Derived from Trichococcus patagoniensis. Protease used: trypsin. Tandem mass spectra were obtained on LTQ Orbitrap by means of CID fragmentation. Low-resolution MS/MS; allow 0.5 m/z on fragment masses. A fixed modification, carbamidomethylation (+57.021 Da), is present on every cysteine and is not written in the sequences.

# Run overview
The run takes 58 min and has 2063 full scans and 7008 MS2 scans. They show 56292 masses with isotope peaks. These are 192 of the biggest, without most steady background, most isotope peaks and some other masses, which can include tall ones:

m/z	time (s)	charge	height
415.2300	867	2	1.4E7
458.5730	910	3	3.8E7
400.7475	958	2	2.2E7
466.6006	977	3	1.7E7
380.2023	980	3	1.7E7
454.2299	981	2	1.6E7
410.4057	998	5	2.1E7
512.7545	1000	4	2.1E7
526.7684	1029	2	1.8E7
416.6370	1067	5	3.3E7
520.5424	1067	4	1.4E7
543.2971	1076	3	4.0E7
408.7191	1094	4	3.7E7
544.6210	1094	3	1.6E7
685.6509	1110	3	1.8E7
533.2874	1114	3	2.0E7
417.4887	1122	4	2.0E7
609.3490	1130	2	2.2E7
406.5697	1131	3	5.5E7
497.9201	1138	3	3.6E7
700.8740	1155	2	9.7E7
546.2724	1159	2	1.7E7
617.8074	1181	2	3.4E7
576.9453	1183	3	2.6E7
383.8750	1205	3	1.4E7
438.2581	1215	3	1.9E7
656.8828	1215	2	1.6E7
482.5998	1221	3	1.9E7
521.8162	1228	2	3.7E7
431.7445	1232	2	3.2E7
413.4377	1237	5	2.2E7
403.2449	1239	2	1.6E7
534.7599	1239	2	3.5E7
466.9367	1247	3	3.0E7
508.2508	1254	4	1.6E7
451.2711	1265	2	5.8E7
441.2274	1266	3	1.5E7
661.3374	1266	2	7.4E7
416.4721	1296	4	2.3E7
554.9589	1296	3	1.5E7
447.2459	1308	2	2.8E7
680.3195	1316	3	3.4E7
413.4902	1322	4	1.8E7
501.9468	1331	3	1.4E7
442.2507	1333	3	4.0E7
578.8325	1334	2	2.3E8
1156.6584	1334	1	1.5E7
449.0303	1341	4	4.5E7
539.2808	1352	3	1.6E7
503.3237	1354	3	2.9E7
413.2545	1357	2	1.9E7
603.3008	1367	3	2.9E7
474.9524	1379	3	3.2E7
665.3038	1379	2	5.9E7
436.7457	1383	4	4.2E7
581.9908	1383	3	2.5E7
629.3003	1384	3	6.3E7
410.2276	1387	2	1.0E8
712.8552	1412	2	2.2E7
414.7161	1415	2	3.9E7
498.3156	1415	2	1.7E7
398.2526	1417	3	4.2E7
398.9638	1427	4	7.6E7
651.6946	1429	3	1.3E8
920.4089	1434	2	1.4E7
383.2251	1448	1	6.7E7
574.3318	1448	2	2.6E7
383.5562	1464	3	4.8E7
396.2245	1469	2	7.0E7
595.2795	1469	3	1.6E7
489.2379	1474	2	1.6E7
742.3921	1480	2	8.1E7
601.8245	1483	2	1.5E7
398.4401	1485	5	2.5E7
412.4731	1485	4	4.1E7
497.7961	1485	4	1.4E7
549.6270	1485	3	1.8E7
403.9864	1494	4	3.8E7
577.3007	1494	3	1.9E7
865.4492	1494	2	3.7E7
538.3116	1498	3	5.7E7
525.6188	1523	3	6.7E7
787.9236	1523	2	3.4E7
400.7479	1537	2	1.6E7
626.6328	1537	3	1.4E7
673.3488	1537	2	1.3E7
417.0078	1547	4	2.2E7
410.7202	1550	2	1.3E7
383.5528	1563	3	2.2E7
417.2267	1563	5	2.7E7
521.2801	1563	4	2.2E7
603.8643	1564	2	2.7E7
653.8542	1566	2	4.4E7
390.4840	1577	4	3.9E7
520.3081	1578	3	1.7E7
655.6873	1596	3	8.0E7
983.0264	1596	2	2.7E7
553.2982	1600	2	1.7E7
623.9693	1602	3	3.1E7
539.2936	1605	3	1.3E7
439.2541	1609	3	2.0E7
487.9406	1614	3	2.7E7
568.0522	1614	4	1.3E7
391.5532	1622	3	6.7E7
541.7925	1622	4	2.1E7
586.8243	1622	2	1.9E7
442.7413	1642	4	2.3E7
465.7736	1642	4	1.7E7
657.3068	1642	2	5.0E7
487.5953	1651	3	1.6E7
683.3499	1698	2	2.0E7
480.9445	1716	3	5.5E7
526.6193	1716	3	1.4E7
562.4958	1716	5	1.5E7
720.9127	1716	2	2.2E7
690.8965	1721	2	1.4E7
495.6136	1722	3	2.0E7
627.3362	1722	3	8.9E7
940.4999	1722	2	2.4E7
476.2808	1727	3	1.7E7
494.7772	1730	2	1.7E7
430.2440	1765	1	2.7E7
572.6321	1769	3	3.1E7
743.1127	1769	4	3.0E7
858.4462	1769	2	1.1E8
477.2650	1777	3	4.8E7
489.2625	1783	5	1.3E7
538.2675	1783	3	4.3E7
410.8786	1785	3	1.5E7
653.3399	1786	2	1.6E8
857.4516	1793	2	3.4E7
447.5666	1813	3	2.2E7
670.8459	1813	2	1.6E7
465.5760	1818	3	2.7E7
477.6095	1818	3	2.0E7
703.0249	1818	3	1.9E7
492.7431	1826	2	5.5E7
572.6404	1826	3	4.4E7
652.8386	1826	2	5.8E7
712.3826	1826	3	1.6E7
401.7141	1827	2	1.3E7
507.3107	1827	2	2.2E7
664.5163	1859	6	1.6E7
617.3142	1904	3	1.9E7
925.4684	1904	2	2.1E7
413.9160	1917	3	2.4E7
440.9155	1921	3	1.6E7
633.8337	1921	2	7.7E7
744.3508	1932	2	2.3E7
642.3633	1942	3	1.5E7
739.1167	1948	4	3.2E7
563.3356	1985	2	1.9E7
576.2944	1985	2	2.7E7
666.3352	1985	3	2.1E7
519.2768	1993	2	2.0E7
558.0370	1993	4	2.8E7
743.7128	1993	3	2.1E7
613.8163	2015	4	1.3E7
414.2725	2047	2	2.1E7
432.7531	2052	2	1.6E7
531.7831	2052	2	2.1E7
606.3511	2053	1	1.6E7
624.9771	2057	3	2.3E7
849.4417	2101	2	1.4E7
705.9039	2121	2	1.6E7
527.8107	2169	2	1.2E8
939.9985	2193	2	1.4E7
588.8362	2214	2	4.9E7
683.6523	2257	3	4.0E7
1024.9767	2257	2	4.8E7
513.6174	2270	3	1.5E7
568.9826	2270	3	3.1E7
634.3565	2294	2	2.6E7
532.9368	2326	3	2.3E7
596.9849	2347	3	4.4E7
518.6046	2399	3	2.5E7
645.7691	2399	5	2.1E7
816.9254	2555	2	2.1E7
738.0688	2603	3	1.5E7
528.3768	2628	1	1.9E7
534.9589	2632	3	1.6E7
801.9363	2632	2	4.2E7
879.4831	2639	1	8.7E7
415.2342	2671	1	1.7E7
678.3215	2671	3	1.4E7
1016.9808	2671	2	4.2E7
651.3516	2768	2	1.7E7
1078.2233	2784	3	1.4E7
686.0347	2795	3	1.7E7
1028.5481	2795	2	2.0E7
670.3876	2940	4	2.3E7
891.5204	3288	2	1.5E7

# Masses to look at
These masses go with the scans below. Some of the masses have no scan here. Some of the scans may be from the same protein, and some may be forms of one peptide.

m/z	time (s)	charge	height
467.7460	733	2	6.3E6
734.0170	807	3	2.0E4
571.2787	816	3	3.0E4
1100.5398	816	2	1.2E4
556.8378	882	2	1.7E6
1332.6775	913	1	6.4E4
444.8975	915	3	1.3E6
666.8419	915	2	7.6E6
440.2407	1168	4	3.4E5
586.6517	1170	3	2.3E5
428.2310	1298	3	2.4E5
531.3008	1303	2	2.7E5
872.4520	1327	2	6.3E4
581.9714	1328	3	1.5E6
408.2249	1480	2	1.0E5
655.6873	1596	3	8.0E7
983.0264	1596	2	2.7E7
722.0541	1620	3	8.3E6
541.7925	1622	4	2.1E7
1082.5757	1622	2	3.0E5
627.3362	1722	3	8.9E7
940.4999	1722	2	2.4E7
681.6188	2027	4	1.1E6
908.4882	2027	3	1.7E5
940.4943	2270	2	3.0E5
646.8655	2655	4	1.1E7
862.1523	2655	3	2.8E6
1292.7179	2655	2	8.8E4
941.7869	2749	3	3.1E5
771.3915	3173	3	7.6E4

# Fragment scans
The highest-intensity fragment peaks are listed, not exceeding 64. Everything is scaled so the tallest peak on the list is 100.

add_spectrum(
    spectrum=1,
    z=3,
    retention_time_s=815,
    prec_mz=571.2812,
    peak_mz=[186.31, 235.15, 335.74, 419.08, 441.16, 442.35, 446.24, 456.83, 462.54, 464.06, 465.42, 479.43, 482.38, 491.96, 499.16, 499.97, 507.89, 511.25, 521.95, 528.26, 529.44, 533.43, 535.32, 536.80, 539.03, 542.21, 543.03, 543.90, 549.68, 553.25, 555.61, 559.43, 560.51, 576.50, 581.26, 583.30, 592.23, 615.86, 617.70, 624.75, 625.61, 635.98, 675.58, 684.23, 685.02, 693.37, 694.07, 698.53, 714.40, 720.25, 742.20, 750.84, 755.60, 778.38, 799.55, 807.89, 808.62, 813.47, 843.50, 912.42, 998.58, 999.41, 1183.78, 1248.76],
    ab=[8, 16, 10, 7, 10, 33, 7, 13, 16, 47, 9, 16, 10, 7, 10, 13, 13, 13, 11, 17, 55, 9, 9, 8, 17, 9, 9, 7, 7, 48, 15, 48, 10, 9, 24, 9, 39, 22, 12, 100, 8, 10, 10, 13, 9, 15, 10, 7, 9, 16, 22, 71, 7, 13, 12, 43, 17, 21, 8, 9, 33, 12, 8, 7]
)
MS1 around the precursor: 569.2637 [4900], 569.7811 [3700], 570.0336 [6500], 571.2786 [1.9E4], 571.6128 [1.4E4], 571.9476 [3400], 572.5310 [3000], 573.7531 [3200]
Proposed sequence: PNDHPHGGGEGKSPIGR
Confidence in the match: 99%
From: Large ribosomal subunit protein uL2 (rplB, A0A2T5IPC1)
Matched peaks:
  442.35 y4
  446.24 b4-H2O
  456.83 b14(3+) or y14-H2O(3+)
  464.06 b4
  479.43 y10(2+)
  499.97 b10(2+)
  507.89 y11(2+)
  528.26 b11(2+)
  529.44 y5
  576.50 y12(2+)
  583.30 b12-H2O(2+)
  592.23 b12(2+)
  624.75 y13(2+)
  635.98 b13(2+)
  675.58 b14-H2O(2+)
  693.37 y14(2+)
  698.53 b6
  714.40 y7
  750.84 y15(2+)
  755.60 b7
  807.89 y16(2+)
  843.50 y8
  998.58 b10
  999.41 b10 iso1
  1183.78 b12
  1248.76 y13

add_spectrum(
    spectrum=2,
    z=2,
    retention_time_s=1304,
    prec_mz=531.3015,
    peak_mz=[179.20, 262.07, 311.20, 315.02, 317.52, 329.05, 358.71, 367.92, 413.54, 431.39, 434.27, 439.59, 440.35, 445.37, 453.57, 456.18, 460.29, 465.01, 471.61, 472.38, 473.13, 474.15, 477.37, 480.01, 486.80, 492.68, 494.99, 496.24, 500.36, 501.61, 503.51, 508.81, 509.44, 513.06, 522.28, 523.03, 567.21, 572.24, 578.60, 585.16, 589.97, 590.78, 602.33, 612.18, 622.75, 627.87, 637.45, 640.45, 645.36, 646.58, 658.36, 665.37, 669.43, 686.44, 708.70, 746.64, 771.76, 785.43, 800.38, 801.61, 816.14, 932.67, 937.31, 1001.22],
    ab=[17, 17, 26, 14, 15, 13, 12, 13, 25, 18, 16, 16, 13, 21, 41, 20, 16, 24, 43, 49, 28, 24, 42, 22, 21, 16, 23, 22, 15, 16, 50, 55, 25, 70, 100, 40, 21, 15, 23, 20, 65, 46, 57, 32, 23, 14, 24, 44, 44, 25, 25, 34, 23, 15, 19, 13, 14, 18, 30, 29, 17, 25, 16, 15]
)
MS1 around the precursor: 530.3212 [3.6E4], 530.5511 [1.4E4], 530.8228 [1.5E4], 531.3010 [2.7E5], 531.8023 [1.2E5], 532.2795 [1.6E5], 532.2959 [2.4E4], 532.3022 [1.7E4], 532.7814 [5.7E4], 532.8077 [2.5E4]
Proposed sequence: SSAILINTSR
Confidence in the match: 55%
From: Glycerate dehydrogenase (C8U37_12136, A0A2T5ICR7), if the peptide is right
Matched peaks:
  262.07 y2
  460.29 y4-NH3
  472.38 b5
  477.37 y4
  522.28 precursor-H2O(2+)
  686.44 y6-NH3
  800.38 b8

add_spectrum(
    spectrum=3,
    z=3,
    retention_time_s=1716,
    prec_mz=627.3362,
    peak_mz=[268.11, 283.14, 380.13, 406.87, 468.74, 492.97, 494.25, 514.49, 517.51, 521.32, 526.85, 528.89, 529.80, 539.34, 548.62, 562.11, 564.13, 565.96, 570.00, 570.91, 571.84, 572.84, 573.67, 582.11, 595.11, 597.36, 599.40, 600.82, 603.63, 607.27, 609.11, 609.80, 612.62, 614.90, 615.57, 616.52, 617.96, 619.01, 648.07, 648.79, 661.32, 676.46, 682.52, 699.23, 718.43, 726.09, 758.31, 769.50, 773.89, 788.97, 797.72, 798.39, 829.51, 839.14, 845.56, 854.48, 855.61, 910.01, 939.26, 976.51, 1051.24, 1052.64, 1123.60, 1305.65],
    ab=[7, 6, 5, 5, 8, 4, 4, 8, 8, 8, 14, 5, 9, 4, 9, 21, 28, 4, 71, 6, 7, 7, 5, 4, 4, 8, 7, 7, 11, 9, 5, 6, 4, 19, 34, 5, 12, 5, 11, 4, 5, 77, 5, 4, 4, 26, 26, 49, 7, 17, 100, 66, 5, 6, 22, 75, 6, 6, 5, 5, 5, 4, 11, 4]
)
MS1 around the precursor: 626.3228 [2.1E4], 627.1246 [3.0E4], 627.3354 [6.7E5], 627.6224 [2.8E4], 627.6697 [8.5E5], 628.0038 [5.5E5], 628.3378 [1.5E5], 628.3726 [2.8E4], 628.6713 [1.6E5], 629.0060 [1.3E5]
Proposed sequence: ATIGSVGNEQHELINIGK
Confidence in the match: 99%
From: Large ribosomal subunit protein uL2 (rplB, A0A2T5IPC1)
Matched peaks:
  268.11 b3-H2O
  564.13 y16-H2O(3+)
  570.00 y16(3+)
  648.07 y11(2+)
  676.46 y12(2+)
  726.09 y13(2+)
  769.50 y14(2+)
  788.97 y15-H2O(2+)
  797.72 y15(2+)
  829.51 b9
  839.14 b16(2+)
  845.56 y16-H2O(2+)
  854.48 y16(2+)

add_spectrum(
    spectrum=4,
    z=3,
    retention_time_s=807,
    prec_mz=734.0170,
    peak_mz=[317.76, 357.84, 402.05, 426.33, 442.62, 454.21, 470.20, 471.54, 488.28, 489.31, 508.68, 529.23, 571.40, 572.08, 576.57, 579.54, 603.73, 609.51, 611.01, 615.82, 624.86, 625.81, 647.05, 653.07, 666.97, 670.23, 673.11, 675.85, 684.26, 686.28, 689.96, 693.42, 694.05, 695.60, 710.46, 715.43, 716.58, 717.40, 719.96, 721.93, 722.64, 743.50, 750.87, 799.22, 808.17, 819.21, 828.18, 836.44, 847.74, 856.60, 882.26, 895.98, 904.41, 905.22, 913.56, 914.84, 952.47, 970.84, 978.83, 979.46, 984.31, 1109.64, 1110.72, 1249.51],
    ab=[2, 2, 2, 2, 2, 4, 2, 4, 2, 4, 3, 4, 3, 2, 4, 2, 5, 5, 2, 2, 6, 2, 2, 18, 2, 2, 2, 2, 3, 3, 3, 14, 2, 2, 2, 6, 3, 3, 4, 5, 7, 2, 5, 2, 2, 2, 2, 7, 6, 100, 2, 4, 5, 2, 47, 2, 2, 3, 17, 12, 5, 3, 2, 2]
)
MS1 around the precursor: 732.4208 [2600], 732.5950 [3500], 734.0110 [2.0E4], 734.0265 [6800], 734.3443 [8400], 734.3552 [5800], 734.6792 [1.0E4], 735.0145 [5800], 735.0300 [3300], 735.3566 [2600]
Compared with scan 1, the neutral mass is about 488.21 Da heavier. Shared peaks include that scan's y5, y13(2+), y14(2+) and y15(2+). Shifted by that mass, divided by the ion's charge: that scan's b4 to 952.47 (b9 here), b12(2+) to 836.44 (b17(2+) here).
Proposed sequence: GSVMNPNDHPHGGGEGKSPIGR
Confidence in the match: 99%
From: Large ribosomal subunit protein uL2 (rplB, A0A2T5IPC1)
Matched peaks:
  489.31 b5
  529.23 y5
  624.86 y13(2+)
  653.07 y19(3+)
  693.42 y14(2+)
  750.87 y15(2+)
  836.44 b17(2+)
  856.60 y17(2+)
  913.56 y18(2+)
  952.47 b9
  978.83 y19(2+)

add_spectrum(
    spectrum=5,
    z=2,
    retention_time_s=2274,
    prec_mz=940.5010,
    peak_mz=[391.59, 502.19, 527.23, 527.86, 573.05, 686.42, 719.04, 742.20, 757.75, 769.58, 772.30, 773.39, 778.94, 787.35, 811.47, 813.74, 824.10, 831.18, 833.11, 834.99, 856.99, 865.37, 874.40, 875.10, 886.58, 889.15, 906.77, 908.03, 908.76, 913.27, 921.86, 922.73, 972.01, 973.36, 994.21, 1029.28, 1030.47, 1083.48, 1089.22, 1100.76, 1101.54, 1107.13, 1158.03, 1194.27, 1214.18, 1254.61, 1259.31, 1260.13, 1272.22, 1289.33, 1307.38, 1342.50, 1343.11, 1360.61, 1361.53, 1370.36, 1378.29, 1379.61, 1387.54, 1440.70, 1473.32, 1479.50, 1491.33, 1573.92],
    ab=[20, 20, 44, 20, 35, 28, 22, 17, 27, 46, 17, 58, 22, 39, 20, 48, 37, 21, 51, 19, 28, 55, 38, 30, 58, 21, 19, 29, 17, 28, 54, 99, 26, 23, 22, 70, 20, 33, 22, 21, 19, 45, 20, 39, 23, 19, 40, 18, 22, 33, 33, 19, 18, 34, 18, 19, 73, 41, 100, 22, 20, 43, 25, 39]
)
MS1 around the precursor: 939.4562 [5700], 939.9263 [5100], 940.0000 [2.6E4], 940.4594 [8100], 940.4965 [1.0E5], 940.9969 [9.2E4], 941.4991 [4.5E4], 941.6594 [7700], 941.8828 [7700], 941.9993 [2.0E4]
Proposed sequence: YDITQSANTLSLAIQNK
Confidence in the match: 99%
From: NADPH-dependent 2,4-dienoyl-CoA reductase/sulfur reductase-like enzyme (C8U37_10186, A0A2T5IR02)
Matched peaks:
  502.19 y4
  573.05 y5
  773.39 y7
  778.94 b7
  875.10 b8-H2O
  886.58 y8
  994.21 b9
  1089.22 b10-H2O
  1107.13 b10
  1194.27 b11
  1259.31 y12
  1260.13 y12 iso1
  1289.33 b12-H2O
  1307.38 b12
  1378.29 b13
  1387.54 y13
  1491.33 b14

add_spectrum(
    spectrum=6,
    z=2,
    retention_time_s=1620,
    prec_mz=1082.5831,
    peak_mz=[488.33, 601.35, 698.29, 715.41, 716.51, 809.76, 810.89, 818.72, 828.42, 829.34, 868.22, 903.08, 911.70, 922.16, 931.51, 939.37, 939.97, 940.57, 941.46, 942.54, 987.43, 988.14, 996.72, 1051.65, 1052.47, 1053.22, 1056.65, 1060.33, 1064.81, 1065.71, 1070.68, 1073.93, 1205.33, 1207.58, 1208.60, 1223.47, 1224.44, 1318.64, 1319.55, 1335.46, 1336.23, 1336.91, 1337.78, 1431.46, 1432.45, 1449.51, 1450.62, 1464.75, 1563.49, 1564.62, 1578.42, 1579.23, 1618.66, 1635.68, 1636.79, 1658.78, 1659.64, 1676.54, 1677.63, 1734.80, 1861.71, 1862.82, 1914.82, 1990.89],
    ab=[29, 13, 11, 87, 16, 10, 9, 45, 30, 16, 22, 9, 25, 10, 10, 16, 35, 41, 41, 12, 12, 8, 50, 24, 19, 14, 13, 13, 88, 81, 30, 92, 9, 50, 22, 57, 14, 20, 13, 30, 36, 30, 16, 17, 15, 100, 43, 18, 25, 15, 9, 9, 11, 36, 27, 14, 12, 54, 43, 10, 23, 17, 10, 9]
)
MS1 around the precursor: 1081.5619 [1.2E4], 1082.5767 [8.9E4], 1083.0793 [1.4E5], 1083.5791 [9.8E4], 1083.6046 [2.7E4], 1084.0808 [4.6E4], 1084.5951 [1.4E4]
Relative to scan 3, the neutral mass is about 284.16 Da heavier. Shifted by that mass, divided by the ion's charge: scan 3's y12(2+) to 818.72 (y15(2+) here), y13(2+) to 868.22 (y16(2+) here), y14(2+) to 911.70 (y17(2+) here), y15(2+) to 939.97 (y18(2+) here), y16(2+) to 996.72 (y19(2+) here).
Proposed sequence: ATIGSVGNEQHELINIGKAGR
Confidence in the match: 99%
From: Large ribosomal subunit protein uL2 (rplB, A0A2T5IPC1)
Matched peaks:
  488.33 y5
  601.35 y6
  698.29 y7-NH3
  715.41 y7
  716.51 y7 iso1
  818.72 y15(2+)
  828.42 y8
  868.22 y16(2+)
  911.70 y17(2+)
  939.37 b10-H2O
  939.97 y18(2+)
  996.72 y19(2+)
  1070.68 y10
  1073.93 precursor-H2O(2+)
  1205.33 b12-H2O
  1207.58 y11
  1208.60 y11 iso1
  1223.47 b12
  1224.44 b12 iso1
  1318.64 y12-NH3 or b13-H2O
  1335.46 y12
  1449.51 b14
  1450.62 b14 iso1
  1464.75 y13
  1563.49 b15
  1564.62 b15 iso1
  1618.66 y15-NH3
  1635.68 y15
  1636.79 y15 iso1
  1658.78 b16-H2O
  1659.64 b16-H2O iso1
  1676.54 b16
  1677.63 b16 iso1
  1734.80 y16
  1861.71 b18 or y18-NH3
  1914.82 b19-H2O

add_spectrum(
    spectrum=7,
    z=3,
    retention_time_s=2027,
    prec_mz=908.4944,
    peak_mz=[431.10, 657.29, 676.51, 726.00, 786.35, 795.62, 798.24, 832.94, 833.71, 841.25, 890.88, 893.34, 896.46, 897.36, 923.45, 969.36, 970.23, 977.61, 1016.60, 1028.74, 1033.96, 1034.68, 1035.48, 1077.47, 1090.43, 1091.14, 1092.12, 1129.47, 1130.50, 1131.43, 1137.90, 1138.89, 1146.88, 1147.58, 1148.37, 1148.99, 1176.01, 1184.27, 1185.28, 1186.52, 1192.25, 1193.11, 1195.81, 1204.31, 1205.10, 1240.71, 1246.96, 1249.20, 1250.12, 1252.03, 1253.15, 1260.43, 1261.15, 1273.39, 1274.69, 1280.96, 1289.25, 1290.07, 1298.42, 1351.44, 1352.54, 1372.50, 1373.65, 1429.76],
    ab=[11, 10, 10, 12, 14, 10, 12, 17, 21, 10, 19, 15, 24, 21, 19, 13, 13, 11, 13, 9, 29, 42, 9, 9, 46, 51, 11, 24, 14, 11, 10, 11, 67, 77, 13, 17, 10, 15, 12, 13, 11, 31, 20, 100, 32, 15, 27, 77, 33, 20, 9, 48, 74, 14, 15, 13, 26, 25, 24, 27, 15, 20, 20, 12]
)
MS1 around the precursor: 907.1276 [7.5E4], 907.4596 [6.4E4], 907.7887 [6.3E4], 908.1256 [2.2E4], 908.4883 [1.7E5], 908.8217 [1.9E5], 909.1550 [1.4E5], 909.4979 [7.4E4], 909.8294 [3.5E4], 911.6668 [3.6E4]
Compared with scan 3, the neutral mass is about 843.47 Da heavier. Recurring here: scan 3's y12(2+) and y13(2+). Moved by the same mass, divided by the ion's charge: scan 3's b16(2+) to 1261.15 (b23(2+) here).
Proposed sequence: LILSTCRATIGSVGNEQHELINIGK
Confidence in the match: 99%
From: Large ribosomal subunit protein uL2 (rplB, A0A2T5IPC1)
Matched peaks:
  431.10 y4
  657.29 y6
  676.51 y12(2+)
  726.00 y13(2+)
  786.35 y7
  795.62 y22(3+)
  798.24 y15(2+)
  923.45 y8
  969.36 b18(2+)
  1016.60 b9
  1033.96 b19(2+)
  1090.43 b20(2+)
  1129.47 b10
  1130.50 b10 iso1
  1147.58 b21(2+)
  1148.99 y21(2+)
  1186.52 b11
  1204.31 b22(2+)
  1249.20 y23(2+)
  1261.15 b23(2+)
  1289.25 b24(2+)
  1429.76 b14

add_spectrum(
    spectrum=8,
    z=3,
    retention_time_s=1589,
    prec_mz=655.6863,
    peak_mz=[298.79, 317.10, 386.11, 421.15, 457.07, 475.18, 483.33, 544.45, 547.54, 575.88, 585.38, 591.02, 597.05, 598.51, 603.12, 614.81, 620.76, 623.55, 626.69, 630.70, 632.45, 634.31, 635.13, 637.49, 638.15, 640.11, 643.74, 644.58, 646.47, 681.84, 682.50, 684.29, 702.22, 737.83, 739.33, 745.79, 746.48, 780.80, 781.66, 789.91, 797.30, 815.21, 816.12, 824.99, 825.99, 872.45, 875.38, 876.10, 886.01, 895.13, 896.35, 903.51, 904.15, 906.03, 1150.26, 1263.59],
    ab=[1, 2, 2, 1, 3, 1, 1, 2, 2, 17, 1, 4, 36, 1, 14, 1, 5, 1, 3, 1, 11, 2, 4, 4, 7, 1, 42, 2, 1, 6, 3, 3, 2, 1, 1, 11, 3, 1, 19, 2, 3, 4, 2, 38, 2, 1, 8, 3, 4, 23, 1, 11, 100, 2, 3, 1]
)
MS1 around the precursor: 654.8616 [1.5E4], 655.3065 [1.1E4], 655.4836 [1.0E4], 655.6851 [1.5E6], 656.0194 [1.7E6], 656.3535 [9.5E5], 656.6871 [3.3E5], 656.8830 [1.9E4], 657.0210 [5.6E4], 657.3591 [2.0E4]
Proposed sequence: SAGTSAQVLGQEGKYTLVR
Confidence in the match: 99%
From: Large ribosomal subunit protein uL2 (rplB, A0A2T5IPC1)
Matched peaks:
  317.10 b4
  457.07 b6-H2O
  575.88 y10(2+)
  597.05 y17-H2O(3+)
  603.12 b7 or y17(3+)
  632.45 y11(2+)
  681.84 y12(2+)
  684.29 b8-H2O
  702.22 b8
  745.79 y13(2+)
  781.66 y14(2+)
  824.99 y15(2+)
  875.38 y16(2+)
  895.13 y17-H2O(2+)
  904.15 y17(2+)

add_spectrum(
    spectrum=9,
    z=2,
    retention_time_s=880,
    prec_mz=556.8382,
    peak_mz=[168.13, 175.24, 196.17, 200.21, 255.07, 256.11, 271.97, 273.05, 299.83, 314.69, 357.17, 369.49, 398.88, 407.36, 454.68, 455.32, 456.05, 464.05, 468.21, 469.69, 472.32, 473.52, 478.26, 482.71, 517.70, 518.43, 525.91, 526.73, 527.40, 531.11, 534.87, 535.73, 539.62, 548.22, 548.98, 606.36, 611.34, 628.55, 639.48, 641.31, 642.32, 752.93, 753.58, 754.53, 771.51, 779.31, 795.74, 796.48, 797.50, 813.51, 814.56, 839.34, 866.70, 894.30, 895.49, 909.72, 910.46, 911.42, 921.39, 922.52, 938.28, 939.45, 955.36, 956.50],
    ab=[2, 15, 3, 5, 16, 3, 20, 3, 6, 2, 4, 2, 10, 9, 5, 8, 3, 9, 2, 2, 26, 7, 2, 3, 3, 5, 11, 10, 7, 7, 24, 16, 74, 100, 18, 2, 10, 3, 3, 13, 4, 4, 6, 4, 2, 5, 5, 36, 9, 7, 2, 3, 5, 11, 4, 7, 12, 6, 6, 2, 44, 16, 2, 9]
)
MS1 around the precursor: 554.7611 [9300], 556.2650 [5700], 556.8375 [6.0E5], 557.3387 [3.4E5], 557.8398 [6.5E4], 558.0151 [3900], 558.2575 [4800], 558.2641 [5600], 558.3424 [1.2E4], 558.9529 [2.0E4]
Proposed sequence: WLGKRPTVR
Confidence in the match: 99%
From: Large ribosomal subunit protein uL2 (rplB, A0A2T5IPC1)
Matched peaks:
  175.24 y1
  407.36 y7(2+)
  464.05 y8(2+)
  468.21 b4-NH3
  472.32 y4
  473.52 y4 iso1
  548.22 precursor-H2O(2+)
  611.34 y5-NH3
  641.31 b5
  642.32 b5 iso1
  796.48 y7-NH3
  797.50 y7-NH3 iso1
  813.51 y7
  814.56 y7 iso1
  938.28 b8
  939.45 b8 iso1

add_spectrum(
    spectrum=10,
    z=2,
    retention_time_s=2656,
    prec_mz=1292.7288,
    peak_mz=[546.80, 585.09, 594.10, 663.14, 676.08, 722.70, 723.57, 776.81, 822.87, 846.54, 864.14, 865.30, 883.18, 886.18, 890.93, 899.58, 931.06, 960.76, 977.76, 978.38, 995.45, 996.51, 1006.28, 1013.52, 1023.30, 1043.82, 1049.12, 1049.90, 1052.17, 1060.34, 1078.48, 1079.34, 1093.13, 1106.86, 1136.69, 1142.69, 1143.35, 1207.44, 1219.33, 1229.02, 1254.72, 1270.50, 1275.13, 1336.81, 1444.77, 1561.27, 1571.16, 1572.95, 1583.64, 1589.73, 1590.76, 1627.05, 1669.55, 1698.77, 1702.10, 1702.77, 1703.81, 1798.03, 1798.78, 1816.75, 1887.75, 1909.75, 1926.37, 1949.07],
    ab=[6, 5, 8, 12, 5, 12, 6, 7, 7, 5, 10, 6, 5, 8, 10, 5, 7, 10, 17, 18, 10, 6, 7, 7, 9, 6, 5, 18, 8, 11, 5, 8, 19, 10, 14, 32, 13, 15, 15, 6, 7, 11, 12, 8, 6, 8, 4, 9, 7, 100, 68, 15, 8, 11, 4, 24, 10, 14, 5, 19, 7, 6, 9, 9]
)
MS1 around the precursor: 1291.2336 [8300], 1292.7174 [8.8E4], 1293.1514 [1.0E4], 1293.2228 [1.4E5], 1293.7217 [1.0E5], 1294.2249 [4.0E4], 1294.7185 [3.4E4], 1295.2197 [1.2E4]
Proposed sequence: IGNAMPLANIPVGTVIHNIETKPGK
Confidence in the match: 99%
From: Large ribosomal subunit protein uL2 (rplB, A0A2T5IPC1)
Matched peaks:
  864.14 b9-H2O
  886.18 y8
  978.38 b10-NH3
  995.45 b10
  996.51 b10 iso1
  1006.28 y9-NH3
  1023.30 y9
  1049.90 y20(2+)
  1078.48 b21(2+)
  1136.69 y10
  1142.69 b22(2+)
  1207.44 y23(2+)
  1336.81 y12
  1589.73 y15
  1590.76 y15 iso1
  1698.77 b17
  1702.77 y16
  1703.81 y16 iso1
  1798.78 y17-H2O
  1816.75 y17
  1887.75 y18

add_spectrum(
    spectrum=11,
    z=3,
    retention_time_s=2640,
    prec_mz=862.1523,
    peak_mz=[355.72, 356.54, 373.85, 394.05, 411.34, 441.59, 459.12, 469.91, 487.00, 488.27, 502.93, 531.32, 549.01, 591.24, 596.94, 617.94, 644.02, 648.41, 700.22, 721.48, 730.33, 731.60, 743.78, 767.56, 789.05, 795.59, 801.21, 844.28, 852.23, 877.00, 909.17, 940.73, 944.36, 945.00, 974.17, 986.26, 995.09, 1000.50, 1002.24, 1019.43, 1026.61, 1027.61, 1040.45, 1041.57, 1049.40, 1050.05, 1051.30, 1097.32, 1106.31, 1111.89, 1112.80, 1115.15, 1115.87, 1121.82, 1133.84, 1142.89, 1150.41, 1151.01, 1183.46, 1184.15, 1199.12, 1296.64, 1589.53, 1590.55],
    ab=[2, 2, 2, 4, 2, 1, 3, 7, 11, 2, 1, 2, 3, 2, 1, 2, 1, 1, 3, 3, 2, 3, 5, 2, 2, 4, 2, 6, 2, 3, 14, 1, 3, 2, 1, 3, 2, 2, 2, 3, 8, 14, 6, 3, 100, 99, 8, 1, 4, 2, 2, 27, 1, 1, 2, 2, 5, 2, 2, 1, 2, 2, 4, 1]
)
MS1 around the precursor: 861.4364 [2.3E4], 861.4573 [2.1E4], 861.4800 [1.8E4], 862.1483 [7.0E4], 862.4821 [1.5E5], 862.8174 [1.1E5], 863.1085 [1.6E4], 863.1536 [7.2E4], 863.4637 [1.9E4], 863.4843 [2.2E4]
Proposed sequence: IGNAMPLANIPVGTVIHNIETKPGK
Confidence in the match: 90%
From: Large ribosomal subunit protein uL2 (rplB, A0A2T5IPC1)
Matched peaks:
  487.00 b5
  700.22 y20(3+)
  795.59 y15(2+)
  909.17 y17(2+)
  1027.61 b20(2+)
  1049.40 y20(2+)
  1106.31 y21-H2O(2+)
  1115.15 y21(2+)
  1151.01 y22(2+)

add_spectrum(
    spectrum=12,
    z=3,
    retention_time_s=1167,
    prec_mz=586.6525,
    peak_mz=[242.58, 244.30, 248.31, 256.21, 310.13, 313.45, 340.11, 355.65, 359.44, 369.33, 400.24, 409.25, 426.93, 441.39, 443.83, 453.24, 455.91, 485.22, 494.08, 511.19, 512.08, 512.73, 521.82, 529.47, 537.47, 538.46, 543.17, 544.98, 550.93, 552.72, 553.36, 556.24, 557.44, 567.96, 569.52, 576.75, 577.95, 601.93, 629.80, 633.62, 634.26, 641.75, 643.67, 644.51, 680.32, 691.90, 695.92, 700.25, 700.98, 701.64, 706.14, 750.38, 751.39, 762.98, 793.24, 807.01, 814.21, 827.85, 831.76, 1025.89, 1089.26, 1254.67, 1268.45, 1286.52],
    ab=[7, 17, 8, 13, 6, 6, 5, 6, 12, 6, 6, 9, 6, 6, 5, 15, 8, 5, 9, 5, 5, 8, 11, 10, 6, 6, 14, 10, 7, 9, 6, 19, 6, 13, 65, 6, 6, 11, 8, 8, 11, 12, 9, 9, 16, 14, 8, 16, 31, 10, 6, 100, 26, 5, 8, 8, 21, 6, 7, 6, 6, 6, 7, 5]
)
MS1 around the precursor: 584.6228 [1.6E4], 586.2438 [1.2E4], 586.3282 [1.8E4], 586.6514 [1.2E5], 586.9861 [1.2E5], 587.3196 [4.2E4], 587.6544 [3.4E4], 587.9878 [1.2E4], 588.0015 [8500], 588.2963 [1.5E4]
Proposed sequence: MKVIVVGCTHAGTSAVK
Confidence in the match: 90%
From: NADPH-dependent 2,4-dienoyl-CoA reductase/sulfur reductase-like enzyme (C8U37_10186, A0A2T5IR02)
Matched peaks:
  359.44 b3
  543.17 y16(3+)
  544.98 y11(2+)
  553.36 b5-H2O
  643.67 y13(2+)
  700.25 y14(2+)
  750.38 y15(2+)
  814.21 y16(2+)
  1286.52 y13

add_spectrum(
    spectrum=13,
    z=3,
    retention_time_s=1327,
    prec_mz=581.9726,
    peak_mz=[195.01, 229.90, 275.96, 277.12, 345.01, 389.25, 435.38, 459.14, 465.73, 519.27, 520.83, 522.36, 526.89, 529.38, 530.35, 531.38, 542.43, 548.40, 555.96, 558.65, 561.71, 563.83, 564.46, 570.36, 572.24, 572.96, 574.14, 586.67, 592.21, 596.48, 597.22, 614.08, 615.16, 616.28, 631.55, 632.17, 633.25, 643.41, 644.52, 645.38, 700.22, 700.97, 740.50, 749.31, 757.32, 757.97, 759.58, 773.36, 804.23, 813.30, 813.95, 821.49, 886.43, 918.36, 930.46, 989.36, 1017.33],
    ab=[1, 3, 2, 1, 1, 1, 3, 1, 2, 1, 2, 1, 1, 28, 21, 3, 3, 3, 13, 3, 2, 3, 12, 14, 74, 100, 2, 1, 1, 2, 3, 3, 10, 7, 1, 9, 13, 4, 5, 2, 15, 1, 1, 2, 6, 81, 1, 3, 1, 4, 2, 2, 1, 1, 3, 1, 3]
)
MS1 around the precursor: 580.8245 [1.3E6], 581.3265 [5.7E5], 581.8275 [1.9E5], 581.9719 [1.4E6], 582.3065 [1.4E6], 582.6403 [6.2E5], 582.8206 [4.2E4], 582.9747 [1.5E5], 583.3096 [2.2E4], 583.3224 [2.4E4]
Proposed sequence: TQDNLNQPIKNSFPK
Confidence in the match: 99%
From: BglG family transcriptional antiterminator (C8U37_10494, A0A2T5INR0)
Matched peaks:
  548.40 y14(3+)
  572.24 b5
  643.41 y11(2+)
  700.22 y12(2+)
  757.97 y13(2+)
  930.46 y8

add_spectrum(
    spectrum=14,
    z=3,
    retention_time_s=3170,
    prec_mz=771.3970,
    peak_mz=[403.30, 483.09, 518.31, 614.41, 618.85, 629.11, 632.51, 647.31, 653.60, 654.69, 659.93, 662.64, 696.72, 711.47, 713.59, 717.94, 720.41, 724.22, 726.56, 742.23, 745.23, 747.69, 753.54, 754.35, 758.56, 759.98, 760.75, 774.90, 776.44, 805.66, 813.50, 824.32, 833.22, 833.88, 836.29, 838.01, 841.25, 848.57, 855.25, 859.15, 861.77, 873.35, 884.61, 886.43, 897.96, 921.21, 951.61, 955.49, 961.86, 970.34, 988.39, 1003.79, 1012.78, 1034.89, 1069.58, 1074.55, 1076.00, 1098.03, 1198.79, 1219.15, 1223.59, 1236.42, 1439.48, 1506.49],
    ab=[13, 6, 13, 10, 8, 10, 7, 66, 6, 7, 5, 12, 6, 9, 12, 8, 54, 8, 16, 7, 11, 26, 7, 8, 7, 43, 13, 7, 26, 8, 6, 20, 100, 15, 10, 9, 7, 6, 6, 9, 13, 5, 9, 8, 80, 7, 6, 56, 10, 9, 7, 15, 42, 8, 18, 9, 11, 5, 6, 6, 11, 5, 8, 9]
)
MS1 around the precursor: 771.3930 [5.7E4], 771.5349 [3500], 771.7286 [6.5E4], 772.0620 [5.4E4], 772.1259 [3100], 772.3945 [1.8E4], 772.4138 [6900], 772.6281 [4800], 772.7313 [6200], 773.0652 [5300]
Proposed sequence: ILNKYLDSEFTDILEDDLR
Confidence in the match: 99%
From: NADPH-dependent 2,4-dienoyl-CoA reductase/sulfur reductase-like enzyme (C8U37_10186, A0A2T5IR02)
Matched peaks:
  403.30 y3
  518.31 y4
  614.41 b5-H2O
  618.85 y10(2+)
  632.51 b5
  647.31 y5
  711.47 b12-H2O(2+)
  717.94 y12-H2O(2+)
  720.41 b12(2+)
  742.23 y6-H2O
  745.23 b6
  833.22 b14(2+)
  841.25 y14(2+)
  873.35 y7
  897.96 b15(2+)
  955.49 b16(2+)
  988.39 y8
  1012.78 b17(2+)
  1069.58 b18(2+)
  1223.59 b10
  1236.42 y10

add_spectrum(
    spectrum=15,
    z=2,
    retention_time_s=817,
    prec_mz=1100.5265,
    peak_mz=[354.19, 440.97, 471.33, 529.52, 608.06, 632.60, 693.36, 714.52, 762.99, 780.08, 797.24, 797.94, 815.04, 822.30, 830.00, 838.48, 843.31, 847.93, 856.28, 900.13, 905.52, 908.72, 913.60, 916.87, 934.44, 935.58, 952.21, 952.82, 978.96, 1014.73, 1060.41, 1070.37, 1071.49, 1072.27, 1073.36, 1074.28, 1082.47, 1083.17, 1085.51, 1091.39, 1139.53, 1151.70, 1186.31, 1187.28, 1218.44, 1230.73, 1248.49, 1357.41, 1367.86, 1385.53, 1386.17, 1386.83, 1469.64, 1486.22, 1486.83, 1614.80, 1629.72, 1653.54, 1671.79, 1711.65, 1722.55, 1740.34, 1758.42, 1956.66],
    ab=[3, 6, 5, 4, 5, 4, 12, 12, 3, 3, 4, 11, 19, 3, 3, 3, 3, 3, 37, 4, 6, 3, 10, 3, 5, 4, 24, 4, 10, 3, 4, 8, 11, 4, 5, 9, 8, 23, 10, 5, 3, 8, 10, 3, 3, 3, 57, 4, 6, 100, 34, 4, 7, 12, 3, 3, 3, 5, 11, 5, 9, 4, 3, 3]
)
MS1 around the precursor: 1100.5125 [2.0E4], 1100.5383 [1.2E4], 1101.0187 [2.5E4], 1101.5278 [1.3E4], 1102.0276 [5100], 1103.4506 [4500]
Same neutral mass as scan 4, at another charge and at about the same time. Shared peaks include scan 4's b9, y14(2+), y17(2+), y18(2+) and y19(2+).
Proposed sequence: GSVMNPNDHPHGGGEGKSPIGR
Confidence in the match: 99%
From: Large ribosomal subunit protein uL2 (rplB, A0A2T5IPC1)
Matched peaks:
  693.36 y14(2+)
  714.52 y7
  797.24 b8-H2O
  797.94 b8-NH3
  815.04 b8
  843.31 y8
  856.28 y17(2+)
  913.60 y18(2+)
  952.21 b9
  978.96 y19(2+)
  1091.39 precursor-H2O(2+)
  1151.70 y12
  1186.31 b11
  1187.28 b11 iso1
  1248.49 y13
  1357.41 b14
  1385.53 y14
  1469.64 b15-NH3
  1486.22 b15
  1614.80 y16
  1653.54 b17-H2O
  1671.79 b17
  1711.65 y17
  1758.42 b18
  1956.66 y19

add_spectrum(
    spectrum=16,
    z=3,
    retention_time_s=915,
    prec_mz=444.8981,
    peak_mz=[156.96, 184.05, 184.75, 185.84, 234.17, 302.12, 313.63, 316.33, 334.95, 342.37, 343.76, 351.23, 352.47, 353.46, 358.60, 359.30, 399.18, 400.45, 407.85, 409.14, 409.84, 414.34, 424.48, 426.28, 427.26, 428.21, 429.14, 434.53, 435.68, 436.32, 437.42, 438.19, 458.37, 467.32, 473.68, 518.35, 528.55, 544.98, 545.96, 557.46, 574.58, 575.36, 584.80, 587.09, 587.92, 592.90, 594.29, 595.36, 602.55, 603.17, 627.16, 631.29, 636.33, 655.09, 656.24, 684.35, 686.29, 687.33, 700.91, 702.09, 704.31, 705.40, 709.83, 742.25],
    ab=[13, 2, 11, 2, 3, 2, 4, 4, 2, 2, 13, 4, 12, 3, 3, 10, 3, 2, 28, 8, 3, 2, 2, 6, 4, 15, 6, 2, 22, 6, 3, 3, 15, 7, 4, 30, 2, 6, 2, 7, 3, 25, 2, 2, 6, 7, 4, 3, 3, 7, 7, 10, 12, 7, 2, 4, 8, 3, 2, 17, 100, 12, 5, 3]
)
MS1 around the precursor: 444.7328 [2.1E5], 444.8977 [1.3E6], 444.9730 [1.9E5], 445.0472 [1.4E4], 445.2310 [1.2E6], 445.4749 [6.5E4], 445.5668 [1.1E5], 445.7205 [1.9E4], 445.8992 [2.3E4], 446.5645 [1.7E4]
Proposed sequence: SAGTSAQVLGQEGK
Confidence in the match: 90%
From: Large ribosomal subunit protein uL2 (rplB, A0A2T5IPC1)
Matched peaks:
  518.35 y5
  587.92 y12(2+)
  603.17 b7
  631.29 y6
  702.09 b8

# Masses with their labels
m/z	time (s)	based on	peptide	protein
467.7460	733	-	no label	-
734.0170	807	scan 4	GSVMNPNDHPHGGGEGKSPIGR	rplB
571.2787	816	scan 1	PNDHPHGGGEGKSPIGR	rplB
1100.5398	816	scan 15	GSVMNPNDHPHGGGEGKSPIGR	rplB
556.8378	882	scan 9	WLGKRPTVR	rplB
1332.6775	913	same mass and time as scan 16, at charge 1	SAGTSAQVLGQEGK	rplB
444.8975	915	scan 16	SAGTSAQVLGQEGK	rplB
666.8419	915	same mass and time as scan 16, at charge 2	SAGTSAQVLGQEGK	rplB
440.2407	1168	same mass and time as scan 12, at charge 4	MKVIVVGCTHAGTSAVK	NADPH-dependent 2,4-dienoyl-CoA reductase/sulfur reductase-like enzyme (A0A2T5IR02)
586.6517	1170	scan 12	MKVIVVGCTHAGTSAVK	NADPH-dependent 2,4-dienoyl-CoA reductase/sulfur reductase-like enzyme (A0A2T5IR02)
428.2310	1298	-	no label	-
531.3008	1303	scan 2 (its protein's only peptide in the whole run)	SSAILINTSR (uncertain)	Glycerate dehydrogenase (A0A2T5ICR7), if the peptide is right (rests on one peptide)
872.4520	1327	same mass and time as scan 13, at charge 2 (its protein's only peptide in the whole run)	TQDNLNQPIKNSFPK	BglG family transcriptional antiterminator (A0A2T5INR0) (rests on one peptide)
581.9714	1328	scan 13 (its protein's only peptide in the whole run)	TQDNLNQPIKNSFPK	BglG family transcriptional antiterminator (A0A2T5INR0) (rests on one peptide)
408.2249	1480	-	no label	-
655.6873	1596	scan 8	SAGTSAQVLGQEGKYTLVR	rplB
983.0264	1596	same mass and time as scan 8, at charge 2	SAGTSAQVLGQEGKYTLVR	rplB
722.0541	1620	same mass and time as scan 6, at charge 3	ATIGSVGNEQHELINIGKAGR	rplB
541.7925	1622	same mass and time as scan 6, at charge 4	ATIGSVGNEQHELINIGKAGR	rplB
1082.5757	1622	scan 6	ATIGSVGNEQHELINIGKAGR	rplB
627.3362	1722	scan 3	ATIGSVGNEQHELINIGK	rplB
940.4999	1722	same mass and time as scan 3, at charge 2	ATIGSVGNEQHELINIGK	rplB
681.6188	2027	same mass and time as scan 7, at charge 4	LILSTCRATIGSVGNEQHELINIGK	rplB
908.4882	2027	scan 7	LILSTCRATIGSVGNEQHELINIGK	rplB
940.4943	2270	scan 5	YDITQSANTLSLAIQNK	NADPH-dependent 2,4-dienoyl-CoA reductase/sulfur reductase-like enzyme (A0A2T5IR02)
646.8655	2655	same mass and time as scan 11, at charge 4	IGNAMPLANIPVGTVIHNIETKPGK	rplB
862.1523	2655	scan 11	IGNAMPLANIPVGTVIHNIETKPGK	rplB
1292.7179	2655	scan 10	IGNAMPLANIPVGTVIHNIETKPGK	rplB
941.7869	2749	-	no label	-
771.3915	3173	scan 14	ILNKYLDSEFTDILEDDLR	NADPH-dependent 2,4-dienoyl-CoA reductase/sulfur reductase-like enzyme (A0A2T5IR02)

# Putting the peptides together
- Scans 1, 3, 4, 6, 7, 8, 9, 10, 11, 15 and 16: 9 peptides of Large ribosomal subunit protein uL2 (rplB, A0A2T5IPC1). These scans cover residues 126-150, 157-175, 183-210 and 213-243 of its 276 residues.
- Scans 5, 12 and 14: 3 peptides of NADPH-dependent 2,4-dienoyl-CoA reductase/sulfur reductase-like enzyme (C8U37_10186, A0A2T5IR02). These scans cover residues 1-17, 182-200 and 395-411 of its 452 residues.